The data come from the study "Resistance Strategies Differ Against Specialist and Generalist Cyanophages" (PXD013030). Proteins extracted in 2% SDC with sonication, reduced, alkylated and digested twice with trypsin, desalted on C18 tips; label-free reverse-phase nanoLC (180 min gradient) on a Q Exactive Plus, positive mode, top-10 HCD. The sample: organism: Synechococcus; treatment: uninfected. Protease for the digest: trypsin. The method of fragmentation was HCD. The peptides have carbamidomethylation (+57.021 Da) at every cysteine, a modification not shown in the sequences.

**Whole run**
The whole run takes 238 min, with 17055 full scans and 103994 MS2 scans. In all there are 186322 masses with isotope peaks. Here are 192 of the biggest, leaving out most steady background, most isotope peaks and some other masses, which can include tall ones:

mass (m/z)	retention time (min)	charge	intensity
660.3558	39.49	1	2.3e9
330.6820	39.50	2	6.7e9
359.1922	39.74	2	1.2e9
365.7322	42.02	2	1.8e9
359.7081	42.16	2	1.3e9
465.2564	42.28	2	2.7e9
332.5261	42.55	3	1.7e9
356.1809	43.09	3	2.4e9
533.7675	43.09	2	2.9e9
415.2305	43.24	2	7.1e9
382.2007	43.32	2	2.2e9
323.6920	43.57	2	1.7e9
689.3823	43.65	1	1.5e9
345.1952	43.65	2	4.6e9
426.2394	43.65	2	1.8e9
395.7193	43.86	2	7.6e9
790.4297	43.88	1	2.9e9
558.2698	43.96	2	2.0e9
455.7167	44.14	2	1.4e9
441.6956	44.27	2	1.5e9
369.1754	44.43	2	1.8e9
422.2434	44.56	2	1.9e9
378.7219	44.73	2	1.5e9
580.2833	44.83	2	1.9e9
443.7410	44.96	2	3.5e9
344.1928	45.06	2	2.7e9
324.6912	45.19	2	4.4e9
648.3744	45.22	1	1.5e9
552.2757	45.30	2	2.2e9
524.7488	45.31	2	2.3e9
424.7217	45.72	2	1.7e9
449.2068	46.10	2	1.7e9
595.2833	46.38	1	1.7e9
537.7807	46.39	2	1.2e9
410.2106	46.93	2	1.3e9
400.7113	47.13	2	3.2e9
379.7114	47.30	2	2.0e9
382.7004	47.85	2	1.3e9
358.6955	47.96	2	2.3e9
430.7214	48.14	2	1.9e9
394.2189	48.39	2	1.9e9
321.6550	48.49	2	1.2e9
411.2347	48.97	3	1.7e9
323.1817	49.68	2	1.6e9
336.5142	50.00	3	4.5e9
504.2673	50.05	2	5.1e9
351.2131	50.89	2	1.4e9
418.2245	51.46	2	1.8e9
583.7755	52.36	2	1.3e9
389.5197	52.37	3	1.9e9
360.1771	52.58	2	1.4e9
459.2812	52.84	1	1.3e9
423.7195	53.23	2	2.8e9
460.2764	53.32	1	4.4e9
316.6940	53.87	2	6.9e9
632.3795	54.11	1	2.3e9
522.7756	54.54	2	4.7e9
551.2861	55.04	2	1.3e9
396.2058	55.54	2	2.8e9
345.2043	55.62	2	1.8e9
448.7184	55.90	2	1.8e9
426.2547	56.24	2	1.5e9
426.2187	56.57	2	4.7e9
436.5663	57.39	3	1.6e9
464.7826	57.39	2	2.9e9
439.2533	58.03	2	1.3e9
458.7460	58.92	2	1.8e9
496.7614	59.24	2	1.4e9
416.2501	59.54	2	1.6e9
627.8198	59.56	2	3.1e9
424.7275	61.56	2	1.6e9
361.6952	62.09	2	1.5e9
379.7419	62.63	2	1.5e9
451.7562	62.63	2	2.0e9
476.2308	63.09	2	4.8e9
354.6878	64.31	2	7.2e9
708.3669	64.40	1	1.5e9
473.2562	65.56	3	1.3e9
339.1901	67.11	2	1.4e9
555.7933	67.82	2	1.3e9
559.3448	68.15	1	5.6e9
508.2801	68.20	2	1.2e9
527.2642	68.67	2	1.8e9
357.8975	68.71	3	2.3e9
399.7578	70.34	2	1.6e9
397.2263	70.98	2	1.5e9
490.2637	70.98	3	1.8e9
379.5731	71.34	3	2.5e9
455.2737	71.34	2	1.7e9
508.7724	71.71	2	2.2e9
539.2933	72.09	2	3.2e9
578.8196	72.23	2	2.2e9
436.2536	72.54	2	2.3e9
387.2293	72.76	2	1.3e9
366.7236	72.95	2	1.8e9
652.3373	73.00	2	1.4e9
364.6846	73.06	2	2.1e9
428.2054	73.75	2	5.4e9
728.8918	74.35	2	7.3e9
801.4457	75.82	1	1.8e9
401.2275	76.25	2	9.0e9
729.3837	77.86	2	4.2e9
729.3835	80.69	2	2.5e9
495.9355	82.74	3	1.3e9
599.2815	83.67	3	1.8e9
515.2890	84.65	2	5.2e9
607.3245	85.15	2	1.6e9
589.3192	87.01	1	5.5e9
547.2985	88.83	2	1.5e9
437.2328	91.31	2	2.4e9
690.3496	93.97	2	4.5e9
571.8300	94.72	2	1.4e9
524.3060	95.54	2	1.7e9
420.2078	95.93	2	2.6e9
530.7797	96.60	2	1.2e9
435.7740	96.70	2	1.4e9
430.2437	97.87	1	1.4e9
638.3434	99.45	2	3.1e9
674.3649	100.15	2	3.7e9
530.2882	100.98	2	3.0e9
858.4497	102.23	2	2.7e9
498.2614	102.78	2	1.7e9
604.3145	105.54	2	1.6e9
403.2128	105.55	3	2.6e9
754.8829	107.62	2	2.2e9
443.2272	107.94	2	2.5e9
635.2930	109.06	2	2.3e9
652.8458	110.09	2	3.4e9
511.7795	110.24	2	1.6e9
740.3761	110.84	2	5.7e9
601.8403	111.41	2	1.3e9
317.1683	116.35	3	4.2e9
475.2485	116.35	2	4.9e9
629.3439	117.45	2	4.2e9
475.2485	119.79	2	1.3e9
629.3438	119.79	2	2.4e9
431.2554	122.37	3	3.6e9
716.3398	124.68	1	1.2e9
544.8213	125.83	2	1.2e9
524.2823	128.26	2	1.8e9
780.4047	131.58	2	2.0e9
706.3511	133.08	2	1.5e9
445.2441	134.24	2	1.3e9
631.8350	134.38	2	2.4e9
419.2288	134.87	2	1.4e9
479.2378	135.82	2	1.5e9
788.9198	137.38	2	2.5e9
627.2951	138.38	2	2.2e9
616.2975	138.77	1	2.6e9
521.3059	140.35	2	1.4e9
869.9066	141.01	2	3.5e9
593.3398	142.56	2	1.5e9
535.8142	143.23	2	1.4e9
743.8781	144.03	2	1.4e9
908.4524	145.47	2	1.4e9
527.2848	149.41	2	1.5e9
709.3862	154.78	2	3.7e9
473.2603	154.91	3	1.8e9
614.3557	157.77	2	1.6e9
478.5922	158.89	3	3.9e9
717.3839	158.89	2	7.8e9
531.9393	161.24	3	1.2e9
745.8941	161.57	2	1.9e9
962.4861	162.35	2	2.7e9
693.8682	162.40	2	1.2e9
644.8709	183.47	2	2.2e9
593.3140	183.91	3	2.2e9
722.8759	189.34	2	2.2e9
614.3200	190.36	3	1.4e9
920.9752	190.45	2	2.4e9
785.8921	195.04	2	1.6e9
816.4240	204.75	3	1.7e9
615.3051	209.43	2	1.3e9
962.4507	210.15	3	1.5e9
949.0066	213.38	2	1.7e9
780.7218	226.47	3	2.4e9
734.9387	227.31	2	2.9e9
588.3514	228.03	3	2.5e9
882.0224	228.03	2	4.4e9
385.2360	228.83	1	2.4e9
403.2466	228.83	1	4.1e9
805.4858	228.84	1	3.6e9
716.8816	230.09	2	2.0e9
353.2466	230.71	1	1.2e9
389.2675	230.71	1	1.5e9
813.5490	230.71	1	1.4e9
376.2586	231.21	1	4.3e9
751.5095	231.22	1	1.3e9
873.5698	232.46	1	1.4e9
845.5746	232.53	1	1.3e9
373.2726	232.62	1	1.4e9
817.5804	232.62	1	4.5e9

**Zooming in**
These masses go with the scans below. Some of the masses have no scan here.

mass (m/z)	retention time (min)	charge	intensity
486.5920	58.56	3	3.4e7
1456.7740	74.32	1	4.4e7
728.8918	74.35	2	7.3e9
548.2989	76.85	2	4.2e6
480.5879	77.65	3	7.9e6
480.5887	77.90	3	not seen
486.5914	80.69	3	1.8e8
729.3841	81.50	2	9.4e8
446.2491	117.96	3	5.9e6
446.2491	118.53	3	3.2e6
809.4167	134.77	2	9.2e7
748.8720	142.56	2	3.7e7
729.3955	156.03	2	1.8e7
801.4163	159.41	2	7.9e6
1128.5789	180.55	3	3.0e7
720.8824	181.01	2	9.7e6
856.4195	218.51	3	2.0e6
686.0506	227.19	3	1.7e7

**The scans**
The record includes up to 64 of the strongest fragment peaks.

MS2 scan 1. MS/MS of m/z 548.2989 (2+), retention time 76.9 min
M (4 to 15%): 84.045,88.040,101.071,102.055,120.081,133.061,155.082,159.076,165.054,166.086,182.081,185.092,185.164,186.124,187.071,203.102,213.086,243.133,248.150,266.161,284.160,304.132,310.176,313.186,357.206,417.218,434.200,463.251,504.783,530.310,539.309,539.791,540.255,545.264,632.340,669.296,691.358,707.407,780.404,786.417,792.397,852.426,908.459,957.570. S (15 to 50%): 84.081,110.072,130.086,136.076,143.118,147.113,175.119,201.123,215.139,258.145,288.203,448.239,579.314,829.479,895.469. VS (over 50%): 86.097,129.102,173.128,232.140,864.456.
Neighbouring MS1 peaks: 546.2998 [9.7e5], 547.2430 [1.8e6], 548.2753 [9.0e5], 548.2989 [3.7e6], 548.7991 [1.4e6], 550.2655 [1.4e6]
Labelled peaks: 147.113 y1 | 310.176 y2 | 579.314 y5 | 707.407 y6 | 895.469 y8 | 448.239 y8^2 | 504.783 y9^2 | 201.123 b2 | 258.145 b3 | 786.417 b8 | 129.102 y1-H2O | 130.086 y1-NH3 | 173.128 a2 | 84.081 Imm-K-NH3 | 86.097 Imm-L/I | 136.076 Imm-Y
Putative peptide: SLGMKPTAYK (prob. 99%)

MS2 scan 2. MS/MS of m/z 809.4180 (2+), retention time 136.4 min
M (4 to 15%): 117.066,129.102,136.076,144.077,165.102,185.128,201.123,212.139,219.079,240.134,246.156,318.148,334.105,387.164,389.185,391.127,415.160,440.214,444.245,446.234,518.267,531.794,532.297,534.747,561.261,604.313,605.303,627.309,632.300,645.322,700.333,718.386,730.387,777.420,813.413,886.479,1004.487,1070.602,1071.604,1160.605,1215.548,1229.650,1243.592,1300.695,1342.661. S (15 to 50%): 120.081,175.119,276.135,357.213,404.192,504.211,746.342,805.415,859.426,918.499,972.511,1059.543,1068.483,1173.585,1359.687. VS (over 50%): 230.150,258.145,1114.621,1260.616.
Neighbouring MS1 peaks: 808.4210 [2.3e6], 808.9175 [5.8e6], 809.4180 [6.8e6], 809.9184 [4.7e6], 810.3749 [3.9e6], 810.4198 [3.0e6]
Labelled peaks: 175.119 y1 | 518.267 y5 | 605.303 y6 | 718.386 y7 | 805.415 y8 | 918.499 y9 | 1114.621 y11 | 1229.650 y12 | 1300.695 y13 | 318.148 b3 | 389.185 b4 | 504.211 b5 | 700.333 b7 | 813.413 b8 | 440.214 b5-CH4SO | 777.420 prec-CH4SO^2 | 240.134 internal LSG-H2O | 258.145 internal LSG | 334.105 internal M(ox)AD | 391.127 internal GM(ox)AD
Putative peptide: LGM(ox)ADPVLSLSGASQR (prob. 99%)
Likely interfering peptide: FQQFPGM(ox)YPTMAGK/2 at m/z 809.87, with 276.135 b2 | 404.192 b3 | 604.313 y6 | 1068.483 y10 | 1215.548 y11

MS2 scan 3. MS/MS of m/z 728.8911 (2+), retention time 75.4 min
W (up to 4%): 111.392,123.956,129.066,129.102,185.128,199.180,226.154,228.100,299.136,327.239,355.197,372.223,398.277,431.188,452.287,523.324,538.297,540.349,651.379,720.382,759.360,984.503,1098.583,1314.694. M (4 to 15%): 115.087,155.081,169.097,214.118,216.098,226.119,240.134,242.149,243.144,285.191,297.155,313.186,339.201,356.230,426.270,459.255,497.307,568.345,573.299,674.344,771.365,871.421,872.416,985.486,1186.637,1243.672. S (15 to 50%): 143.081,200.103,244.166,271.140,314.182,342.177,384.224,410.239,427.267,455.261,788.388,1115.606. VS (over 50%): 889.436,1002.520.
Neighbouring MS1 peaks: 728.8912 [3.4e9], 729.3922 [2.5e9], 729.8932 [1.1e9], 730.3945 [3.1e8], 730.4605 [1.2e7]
Labelled peaks: 244.166 y2 | 372.223 y3 | 459.255 y4 | 573.299 y5 | 674.344 y6 | 788.388 y7 | 889.436 y8 | 1002.520 y9 | 1115.606 y10 | 1186.637 y11 | 1243.672 y12 | 1314.694 y13 | 143.081 b2 | 214.118 b3 | 271.140 b4 | 342.177 b5 | 455.261 b6 | 568.345 b7 | 129.102 y1-H2O | 226.154 y2-H2O | 355.197 y3-NH3 | 771.365 y7-NH3 | 871.421 y8-H2O | 872.416 y8-NH3 | 984.503 y9-H2O | 985.486 y9-NH3 | 1098.583 y10-NH3 | 651.379 b8-H2O | 115.087 a2 | 243.144 a4 | 314.182 a5 | 427.267 a6 | 540.349 a7 | 720.382 prec-NH3^2 | 129.066 internal AG | 185.128 internal AL | 200.103 internal AAG | 216.098 internal TN | 226.119 internal QP | 242.149 internal GAL | 313.186 internal AGAL | 431.188 internal TNTN
Putative peptide: AAAGALITNTNSQPK (prob. 99%)

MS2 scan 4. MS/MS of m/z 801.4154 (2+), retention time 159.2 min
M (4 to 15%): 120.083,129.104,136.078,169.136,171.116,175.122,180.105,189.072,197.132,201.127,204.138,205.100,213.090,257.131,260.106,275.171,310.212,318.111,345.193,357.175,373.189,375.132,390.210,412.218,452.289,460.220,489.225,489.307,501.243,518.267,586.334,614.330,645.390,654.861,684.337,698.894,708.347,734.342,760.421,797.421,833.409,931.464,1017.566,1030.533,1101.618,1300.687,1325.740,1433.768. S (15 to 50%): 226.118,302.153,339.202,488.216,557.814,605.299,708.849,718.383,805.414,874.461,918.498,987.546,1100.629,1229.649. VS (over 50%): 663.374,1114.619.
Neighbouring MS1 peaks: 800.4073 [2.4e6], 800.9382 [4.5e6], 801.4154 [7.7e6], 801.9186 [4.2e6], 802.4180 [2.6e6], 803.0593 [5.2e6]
Against scan 2, the neutral mass is about 16.01 Da lighter. The peaks in common include scan 2's y5, y6, y7, y8, y9, y11, y12 and y13. Moved by the same mass: scan 2's b4 to 373.189, b5 to 488.216, b7 to 684.337, b8 to 797.421.
Labelled peaks: 390.210 y3 | 518.267 y5 | 605.299 y6 | 718.383 y7 | 805.414 y8 | 918.498 y9 | 1017.566 y10 | 1114.619 y11 | 557.814 y11^2 | 1229.649 y12 | 1300.687 y13 | 302.153 b3 | 373.189 b4 | 488.216 b5 | 684.337 b7 | 797.421 b8 | 501.243 y5-NH3 | 345.193 a4 | 460.220 a5 | 260.106 internal GMA | 310.212 internal PVL | 318.111 internal MAD | 375.132 internal GMAD
Putative peptide: LGMADPVLSLSGASQR (prob. 99%)

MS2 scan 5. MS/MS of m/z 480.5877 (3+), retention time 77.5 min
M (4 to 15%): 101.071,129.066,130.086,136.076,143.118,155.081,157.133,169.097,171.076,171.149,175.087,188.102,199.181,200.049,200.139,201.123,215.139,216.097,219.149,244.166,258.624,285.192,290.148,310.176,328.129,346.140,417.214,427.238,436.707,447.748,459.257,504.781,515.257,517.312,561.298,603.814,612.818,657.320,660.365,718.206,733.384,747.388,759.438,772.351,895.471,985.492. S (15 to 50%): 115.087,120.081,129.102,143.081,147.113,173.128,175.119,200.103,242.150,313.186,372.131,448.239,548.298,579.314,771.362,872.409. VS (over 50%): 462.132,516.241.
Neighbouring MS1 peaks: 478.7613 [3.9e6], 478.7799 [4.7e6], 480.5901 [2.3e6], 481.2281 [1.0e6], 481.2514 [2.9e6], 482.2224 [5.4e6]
Against scan 3, this peptide measures about 17.03 Da lighter. Shared peaks include scan 3's b2, y2 and y4. Shifted by that mass: that scan's y6 to 657.320, y7 to 771.362, y8 to 872.409, y9 to 985.492.
Labelled peaks: 147.113 y1 | 244.166 y2 | 459.257 y4 | 657.320 y6 | 771.362 y7 | 872.409 y8 | 436.707 y8^2 | 985.492 y9 | 143.081 b2 | 129.102 y1-H2O | 130.086 y1-NH3 | 115.087 a2 | 200.103 internal AAG | 242.150 internal GAL | 313.186 internal AGAL | 101.071 Imm-Q
Putative peptide: AAAGALITNTN(-nh3)SQPK (prob. 60%) or AAAGALITN(-nh3)TNSQPK (prob. 15%)
Same sequence; the site is what is uncertain.

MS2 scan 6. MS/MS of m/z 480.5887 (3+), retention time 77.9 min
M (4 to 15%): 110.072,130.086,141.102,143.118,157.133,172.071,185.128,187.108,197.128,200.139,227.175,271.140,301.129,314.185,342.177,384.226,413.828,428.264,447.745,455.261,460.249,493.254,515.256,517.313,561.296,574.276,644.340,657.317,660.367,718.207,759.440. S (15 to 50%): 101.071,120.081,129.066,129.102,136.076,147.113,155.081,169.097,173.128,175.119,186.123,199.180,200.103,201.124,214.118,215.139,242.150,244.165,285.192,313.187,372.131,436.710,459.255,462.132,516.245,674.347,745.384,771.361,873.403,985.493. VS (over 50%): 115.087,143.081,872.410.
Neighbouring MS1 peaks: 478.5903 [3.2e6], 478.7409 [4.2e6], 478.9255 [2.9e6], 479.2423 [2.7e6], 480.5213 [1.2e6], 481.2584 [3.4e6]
Against scan 3, this peptide measures about 17.02 Da lighter. Shared peaks include that scan's b2, b3, b4, b5, b6, y2, y4 and y6. Moved by the same mass: scan 3's y7 to 771.361, y8 to 872.410, y9 to 985.493.
Labelled peaks: 147.113 y1 | 244.165 y2 | 459.255 y4 | 674.347 y6 | 771.361 y7 | 872.410 y8 | 436.710 y8^2 | 985.493 y9 | 493.254 y9^2 | 143.081 b2 | 214.118 b3 | 271.140 b4 | 342.177 b5 | 455.261 b6 | 129.102 y1-H2O | 130.086 y1-NH3 | 657.317 y6-NH3 | 115.087 a2 | 186.123 a3 | 314.185 a5 | 129.066 internal AG | 157.133 internal AL-CO | 185.128 internal AL | 197.128 internal IT-H2O | 199.180 internal LI-CO | 200.103 internal AAG | 215.139 internal IT | 227.175 internal LI | 242.150 internal GAL | 313.187 internal AGAL | 101.071 Imm-Q
Putative peptide: AAAGALITN(-nh3)TNSQPK (prob. 60%) or AAAGALITNTN(-nh3)SQPK (prob. 15%)
Same sequence; the site is what is uncertain.

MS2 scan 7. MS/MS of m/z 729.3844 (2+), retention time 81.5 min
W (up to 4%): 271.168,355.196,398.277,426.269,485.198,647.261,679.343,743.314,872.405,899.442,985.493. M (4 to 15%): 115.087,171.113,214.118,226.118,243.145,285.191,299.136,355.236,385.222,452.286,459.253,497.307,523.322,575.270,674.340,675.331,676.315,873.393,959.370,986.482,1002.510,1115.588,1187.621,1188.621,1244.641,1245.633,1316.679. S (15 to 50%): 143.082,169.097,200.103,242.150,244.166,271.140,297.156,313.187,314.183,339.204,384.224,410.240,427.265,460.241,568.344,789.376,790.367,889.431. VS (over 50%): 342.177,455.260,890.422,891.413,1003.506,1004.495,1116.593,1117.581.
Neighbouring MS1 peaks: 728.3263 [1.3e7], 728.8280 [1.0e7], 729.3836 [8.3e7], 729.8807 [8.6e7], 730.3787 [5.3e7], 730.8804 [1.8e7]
Compared with scan 3, this peptide measures about 0.99 Da heavier. The peaks in common include that scan's b2, b3, b4, b5, b6, b7 and y2. Moved by the same mass: that scan's y4 to 460.241, y6 to 675.331, y7 to 789.376, y8 to 890.422, y9 to 1003.506.
Labelled peaks: 244.166 y2 | 460.241 y4 | 675.331 y6 | 789.376 y7 | 890.422 y8 | 1003.506 y9 | 1116.593 y10 | 1187.621 y11 | 1244.641 y12 | 143.082 b2 | 214.118 b3 | 271.140 b4 | 342.177 b5 | 455.260 b6 | 568.344 b7 | 355.196 y3-H2O | 872.405 y8-H2O | 873.393 y8-NH3 | 985.493 y9-H2O | 986.482 y9-NH3 | 115.087 a2 | 243.145 a4 | 314.183 a5 | 427.265 a6 | 200.103 internal AAG | 242.150 internal GAL | 313.187 internal AGAL | 355.236 internal GALI | 1188.621 y11 13C
Putative peptide: AAAGALITNTNSQ(deam)PK (prob. 55%) or AAAGALITNTN(deam)SQPK (prob. 35%) or AAAGALITN(deam)TNSQPK (prob. 5%)
Same sequence; the site is what is uncertain.

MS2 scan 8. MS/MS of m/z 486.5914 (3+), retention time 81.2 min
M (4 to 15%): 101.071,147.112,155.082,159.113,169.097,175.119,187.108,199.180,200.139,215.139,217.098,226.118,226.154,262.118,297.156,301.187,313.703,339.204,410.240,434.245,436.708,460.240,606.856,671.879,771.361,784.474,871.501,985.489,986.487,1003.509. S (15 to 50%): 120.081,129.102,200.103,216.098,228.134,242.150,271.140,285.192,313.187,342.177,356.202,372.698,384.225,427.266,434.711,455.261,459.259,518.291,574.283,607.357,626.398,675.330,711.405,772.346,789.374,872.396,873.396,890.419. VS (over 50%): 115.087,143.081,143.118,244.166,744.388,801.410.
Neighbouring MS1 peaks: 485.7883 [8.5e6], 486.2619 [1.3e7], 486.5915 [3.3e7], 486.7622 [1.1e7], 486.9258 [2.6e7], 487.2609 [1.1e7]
Compared with scan 3, the neutral mass is about 0.98 Da heavier. The peaks in common include scan 3's b2, b4, b5, b6, y2 and y4. Shifted by that mass: that scan's y5 to 574.283, y6 to 675.330, y7 to 789.374, y8 to 890.419, y9 to 1003.509.
Labelled peaks: 147.112 y1 | 244.166 y2 | 459.259 y4 | 574.283 y5 | 675.330 y6 | 789.374 y7 | 890.419 y8 | 1003.509 y9 | 143.081 b2 | 271.140 b4 | 342.177 b5 | 455.261 b6 | 129.102 y1-H2O | 226.154 y2-H2O | 771.361 y7-H2O | 772.346 y7-NH3 | 873.396 y8-NH3 | 436.708 y8-H2O^2 | 985.489 y9-H2O | 986.487 y9-NH3 | 115.087 a2 | 427.266 a6 | 200.103 internal AAG | 242.150 internal GAL | 313.187 internal AGAL | 101.071 Imm-Q
Putative peptide: AAAGALITNTN(deam)SQPK (prob. 65%) or AAAGALITNTNSQ(deam)PK (prob. 35%)
Same sequence; the site is what is uncertain.

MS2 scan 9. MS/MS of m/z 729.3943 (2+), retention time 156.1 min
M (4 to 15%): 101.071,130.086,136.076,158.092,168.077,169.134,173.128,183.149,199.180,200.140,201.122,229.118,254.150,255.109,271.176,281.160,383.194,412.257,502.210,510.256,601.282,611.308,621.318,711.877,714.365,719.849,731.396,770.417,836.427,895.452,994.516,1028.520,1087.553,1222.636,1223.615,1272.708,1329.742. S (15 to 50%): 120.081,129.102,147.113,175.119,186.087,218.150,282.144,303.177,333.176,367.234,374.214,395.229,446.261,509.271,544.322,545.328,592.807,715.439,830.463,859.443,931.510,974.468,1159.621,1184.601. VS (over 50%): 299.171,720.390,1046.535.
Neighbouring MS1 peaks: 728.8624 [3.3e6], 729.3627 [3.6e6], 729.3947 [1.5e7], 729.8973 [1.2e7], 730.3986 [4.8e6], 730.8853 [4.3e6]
Labelled peaks: 147.113 y1 | 218.150 y2 | 333.176 y3 | 446.261 y4 | 545.328 y5 | 715.439 y7 | 830.463 y8 | 931.510 y9 | 1046.535 y10 | 1159.621 y11 | 1272.708 y12 | 186.087 b2 | 299.171 b3 | 412.257 b4 | 129.102 y1-H2O | 130.086 y1-NH3 | 200.140 y2-H2O | 201.122 y2-NH3 | 1028.520 y10-H2O | 168.077 b2-H2O | 281.160 b3-H2O | 282.144 b3-NH3 | 395.229 b4-NH3 | 509.271 b5-H2O | 510.256 b5-NH3 | 611.308 b6-NH3 | 895.452 b9-H2O | 994.516 b10-H2O | 1222.636 b12-H2O | 1223.615 b12-NH3 | 101.071 a1 | 158.092 a2 | 271.176 a3 | 720.390 prec-H2O^2 | 229.118 internal ID
Putative peptide: QGLIDTDGIVIDAK (prob. 99%)

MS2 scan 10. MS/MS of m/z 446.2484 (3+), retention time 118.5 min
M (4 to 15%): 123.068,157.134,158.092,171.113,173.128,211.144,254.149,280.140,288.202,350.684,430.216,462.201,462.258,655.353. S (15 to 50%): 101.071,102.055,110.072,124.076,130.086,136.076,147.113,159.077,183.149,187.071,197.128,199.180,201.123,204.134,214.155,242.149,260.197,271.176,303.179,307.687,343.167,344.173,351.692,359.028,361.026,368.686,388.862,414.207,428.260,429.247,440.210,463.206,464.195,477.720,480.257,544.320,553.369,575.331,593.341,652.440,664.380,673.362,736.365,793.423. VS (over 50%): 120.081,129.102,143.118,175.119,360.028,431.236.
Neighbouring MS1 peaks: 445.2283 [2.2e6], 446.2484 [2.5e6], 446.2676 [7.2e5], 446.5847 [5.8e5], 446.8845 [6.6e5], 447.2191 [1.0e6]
Labelled peaks: 175.119 y1 | 303.179 y2 | 431.236 y3 | 544.320 y4 | 673.362 y5 | 429.247 y7^2 | 280.140 b3 | 480.257 b5 | 593.341 b6 | 664.380 b7 | 793.423 b8 | 158.092 y1-NH3 | 414.207 y3-NH3 | 655.353 y5-H2O | 575.331 b6-H2O | 101.071 Imm-Q | 102.055 Imm-E | 110.072 Imm-H
Putative peptide: AAHLSLAELQQR (prob. 99%)

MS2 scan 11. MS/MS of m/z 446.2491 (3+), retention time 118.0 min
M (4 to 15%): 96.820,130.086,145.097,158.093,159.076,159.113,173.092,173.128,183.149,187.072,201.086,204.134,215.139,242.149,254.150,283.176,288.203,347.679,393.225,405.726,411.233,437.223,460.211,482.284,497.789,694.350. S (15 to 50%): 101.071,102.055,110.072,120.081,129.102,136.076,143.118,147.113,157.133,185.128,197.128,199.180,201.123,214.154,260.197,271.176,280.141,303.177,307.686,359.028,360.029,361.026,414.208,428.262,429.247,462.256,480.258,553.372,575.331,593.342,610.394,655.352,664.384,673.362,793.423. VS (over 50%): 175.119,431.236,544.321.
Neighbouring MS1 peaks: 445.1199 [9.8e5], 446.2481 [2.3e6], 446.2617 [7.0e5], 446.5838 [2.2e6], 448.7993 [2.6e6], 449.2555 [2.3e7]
The same precursor as scan 10 and at about the same time. The peaks in common include scan 10's b7, b8, y1, y2, y3, y4, y5 and y7^2.
Labelled peaks: 175.119 y1 | 303.177 y2 | 431.236 y3 | 544.321 y4 | 673.362 y5 | 429.247 y7^2 | 280.141 b3 | 393.225 b4 | 480.258 b5 | 593.342 b6 | 664.384 b7 | 793.423 b8 | 158.093 y1-NH3 | 414.208 y3-NH3 | 655.352 y5-H2O | 575.331 b6-H2O | 101.071 Imm-Q | 102.055 Imm-E | 110.072 Imm-H
Putative peptide: AAHLSLAELQQR (prob. 99%)

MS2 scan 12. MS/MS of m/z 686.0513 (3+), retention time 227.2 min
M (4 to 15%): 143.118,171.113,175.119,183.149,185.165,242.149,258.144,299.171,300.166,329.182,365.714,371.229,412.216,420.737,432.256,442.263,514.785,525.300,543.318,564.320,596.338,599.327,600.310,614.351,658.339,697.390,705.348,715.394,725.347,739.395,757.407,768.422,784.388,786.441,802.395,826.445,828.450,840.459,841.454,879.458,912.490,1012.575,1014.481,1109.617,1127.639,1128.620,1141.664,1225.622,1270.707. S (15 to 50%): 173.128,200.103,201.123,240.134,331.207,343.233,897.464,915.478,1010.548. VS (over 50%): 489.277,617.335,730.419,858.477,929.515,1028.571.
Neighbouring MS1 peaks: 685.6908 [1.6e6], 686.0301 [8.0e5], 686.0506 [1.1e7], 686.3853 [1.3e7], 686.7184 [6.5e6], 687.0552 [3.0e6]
Labelled peaks: 175.119 y1 | 331.207 y3 | 432.256 y4 | 489.277 y5 | 617.335 y6 | 730.419 y7 | 365.714 y7^2 | 858.477 y8 | 929.515 y9 | 1141.664 y11 | 1270.707 y12 | 201.123 b2 | 258.144 b3 | 371.229 b4 | 442.263 b5 | 543.318 b6 | 614.351 b7 | 715.394 b8 | 786.441 b9 | 915.478 b10 | 1028.571 b11 | 1127.639 b12 | 599.327 y6-H2O | 600.310 y6-NH3 | 300.166 y6-H2O^2 | 840.459 y8-H2O | 841.454 y8-NH3 | 420.737 y8-H2O^2 | 912.490 y9-NH3 | 240.134 b3-H2O | 525.300 b6-H2O | 596.338 b7-H2O | 697.390 b8-H2O | 768.422 b9-H2O | 897.464 b10-H2O | 1010.548 b11-H2O | 1109.617 b12-H2O | 173.128 a2 | 343.233 a4 | 143.118 internal GI-CO | 171.113 internal GI | 200.103 internal AQ | 242.149 internal QL | 299.171 internal VAQ | 329.182 internal SGIA
Putative peptide: LSGIATATAELVAQLQGTGVR (prob. 99%)

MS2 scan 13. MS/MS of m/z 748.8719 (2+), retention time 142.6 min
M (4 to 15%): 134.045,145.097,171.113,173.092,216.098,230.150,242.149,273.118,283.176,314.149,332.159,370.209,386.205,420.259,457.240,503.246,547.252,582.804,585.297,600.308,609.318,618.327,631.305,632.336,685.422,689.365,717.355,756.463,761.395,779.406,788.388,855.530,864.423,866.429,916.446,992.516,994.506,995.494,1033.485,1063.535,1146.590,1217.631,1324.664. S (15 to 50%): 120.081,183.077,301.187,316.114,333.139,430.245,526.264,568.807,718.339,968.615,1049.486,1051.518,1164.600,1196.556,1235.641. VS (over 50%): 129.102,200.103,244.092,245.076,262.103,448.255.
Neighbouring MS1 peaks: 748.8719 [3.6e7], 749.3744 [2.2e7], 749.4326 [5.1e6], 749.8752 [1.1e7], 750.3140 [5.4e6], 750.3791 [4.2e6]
Labelled peaks: 134.045 y1 | 262.103 y2 | 333.139 y3 | 503.246 y5 | 631.305 y6 | 718.339 y7 | 1049.486 y10 | 1196.556 y11 | 1324.664 y12 | 173.092 b2 | 301.187 b3 | 448.255 b4 | 632.336 b6 | 779.406 b7 | 866.429 b8 | 994.506 b9 | 1051.518 b10 | 526.264 b10^2 | 1164.600 b11 | 582.804 b11^2 | 1235.641 b12 | 618.327 b12^2 | 244.092 y2-H2O | 245.076 y2-NH3 | 316.114 y3-NH3 | 283.176 b3-H2O | 430.245 b4-H2O | 761.395 b7-H2O | 1146.590 b11-H2O | 1217.631 b12-H2O | 609.318 b12-H2O^2 | 145.097 a2 | 420.259 a4 | 171.113 internal GL | 200.103 internal AQ | 216.098 internal SQ | 230.150 internal TK | 242.149 internal GLA | 273.118 internal SQG | 314.149 internal FPS-H2O | 332.159 internal FPS | 370.209 internal QGLA | 386.205 internal SQGL | 547.252 internal PSFSQ | 120.081 Imm-F
Putative peptide: ATKFPSFSQGLAQD (prob. 99%)

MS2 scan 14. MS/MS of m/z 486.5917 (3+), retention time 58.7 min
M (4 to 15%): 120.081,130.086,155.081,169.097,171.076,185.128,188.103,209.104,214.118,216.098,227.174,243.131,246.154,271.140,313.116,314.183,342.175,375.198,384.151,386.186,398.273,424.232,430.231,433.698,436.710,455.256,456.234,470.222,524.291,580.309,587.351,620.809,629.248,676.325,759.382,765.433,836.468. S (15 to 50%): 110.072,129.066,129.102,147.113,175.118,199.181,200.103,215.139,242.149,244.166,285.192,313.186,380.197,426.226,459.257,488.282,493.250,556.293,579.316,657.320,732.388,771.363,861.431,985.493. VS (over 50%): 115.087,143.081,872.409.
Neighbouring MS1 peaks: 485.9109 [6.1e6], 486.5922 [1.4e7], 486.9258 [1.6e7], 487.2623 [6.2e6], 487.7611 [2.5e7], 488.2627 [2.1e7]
Compared with scan 3, the neutral mass is about 0.99 Da heavier. Recurring here: scan 3's b2, b3, b4, b5, b6, y2 and y4.
Labelled peaks: 147.113 y1 | 244.166 y2 | 459.257 y4 | 143.081 b2 | 214.118 b3 | 271.140 b4 | 342.175 b5 | 455.256 b6 | 129.102 y1-H2O | 130.086 y1-NH3 | 657.320 y6-NH3 | 771.363 y7-H2O | 386.186 y7-H2O^2 | 872.409 y8-H2O | 436.710 y8-H2O^2 | 985.493 y9-H2O | 493.250 y9-H2O^2 | 115.087 a2 | 314.183 a5 | 129.066 internal AG | 185.128 internal AL | 188.103 internal TN-CO | 199.181 internal LI-CO | 200.103 internal AAG | 215.139 internal IT | 216.098 internal TN | 227.174 internal LI | 242.149 internal GAL | 313.186 internal AGAL
Putative peptide: AAAGALITN(deam)TNSQPK (prob. 50%) or AAAGALITNTN(deam)SQPK (prob. 45%)
Same sequence; the site is what is uncertain.

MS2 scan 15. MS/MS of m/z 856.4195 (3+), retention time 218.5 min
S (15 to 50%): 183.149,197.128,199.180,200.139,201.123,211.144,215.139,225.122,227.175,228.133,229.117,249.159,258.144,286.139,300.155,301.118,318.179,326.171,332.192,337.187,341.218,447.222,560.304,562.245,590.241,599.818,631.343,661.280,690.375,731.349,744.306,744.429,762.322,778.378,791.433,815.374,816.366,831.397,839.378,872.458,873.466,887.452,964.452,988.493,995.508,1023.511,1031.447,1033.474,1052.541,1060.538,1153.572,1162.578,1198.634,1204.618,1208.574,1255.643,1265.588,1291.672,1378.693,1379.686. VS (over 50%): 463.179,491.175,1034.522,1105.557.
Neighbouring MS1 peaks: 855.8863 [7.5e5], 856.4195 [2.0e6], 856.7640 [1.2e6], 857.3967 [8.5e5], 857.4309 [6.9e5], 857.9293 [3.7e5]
Labelled peaks: none
Putative peptide: unknown

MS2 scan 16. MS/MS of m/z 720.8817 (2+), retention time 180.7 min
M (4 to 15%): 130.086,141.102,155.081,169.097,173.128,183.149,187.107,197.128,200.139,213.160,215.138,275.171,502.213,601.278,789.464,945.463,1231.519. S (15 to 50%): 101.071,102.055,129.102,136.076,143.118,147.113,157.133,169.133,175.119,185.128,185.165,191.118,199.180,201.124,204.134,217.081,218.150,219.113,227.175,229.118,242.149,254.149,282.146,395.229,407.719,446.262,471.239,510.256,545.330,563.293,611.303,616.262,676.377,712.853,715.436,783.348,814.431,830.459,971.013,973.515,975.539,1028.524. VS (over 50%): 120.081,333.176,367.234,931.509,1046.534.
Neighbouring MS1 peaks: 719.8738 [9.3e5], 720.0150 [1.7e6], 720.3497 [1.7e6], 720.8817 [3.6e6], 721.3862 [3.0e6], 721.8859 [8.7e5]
Relative to scan 9, this peptide measures about 17.03 Da lighter. Recurring here: scan 9's y2, y3, y4, y5, y7, y8, y9 and y10. Moved by the same mass: that scan's b3 to 282.146, b4 to 395.229.
Labelled peaks: 147.113 y1 | 218.150 y2 | 333.176 y3 | 446.262 y4 | 545.330 y5 | 715.436 y7 | 830.459 y8 | 931.509 y9 | 1046.534 y10 | 282.146 b3 | 395.229 b4 | 510.256 b5 | 611.303 b6 | 783.348 b8 | 129.102 y1-H2O | 130.086 y1-NH3 | 200.139 y2-H2O | 201.124 y2-NH3 | 1028.524 y10-H2O | 254.149 a3 | 367.234 a4 | 101.071 Imm-Q
Putative peptide: (pyro)-QGLIDTDGIVIDAK (prob. 99%)

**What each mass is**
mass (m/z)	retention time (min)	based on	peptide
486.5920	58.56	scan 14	AAAGALITN(deam)TNSQPK (site uncertain)
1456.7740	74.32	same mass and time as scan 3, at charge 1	AAAGALITNTNSQPK
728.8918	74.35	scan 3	AAAGALITNTNSQPK
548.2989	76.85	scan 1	SLGMKPTAYK
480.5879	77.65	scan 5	AAAGALITNTN(-nh3)SQPK (uncertain)
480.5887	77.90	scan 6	AAAGALITN(-nh3)TNSQPK (uncertain)
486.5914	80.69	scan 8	AAAGALITNTN(deam)SQPK (site uncertain)
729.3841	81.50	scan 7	AAAGALITNTNSQ(deam)PK (site uncertain)
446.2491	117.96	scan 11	AAHLSLAELQQR
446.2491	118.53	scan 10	AAHLSLAELQQR
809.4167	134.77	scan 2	LGM(ox)ADPVLSLSGASQR
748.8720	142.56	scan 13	ATKFPSFSQGLAQD
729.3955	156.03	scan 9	QGLIDTDGIVIDAK
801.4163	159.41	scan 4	LGMADPVLSLSGASQR
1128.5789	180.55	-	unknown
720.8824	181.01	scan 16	(pyro)-QGLIDTDGIVIDAK
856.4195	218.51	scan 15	unknown
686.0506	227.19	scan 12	LSGIATATAELVAQLQGTGVR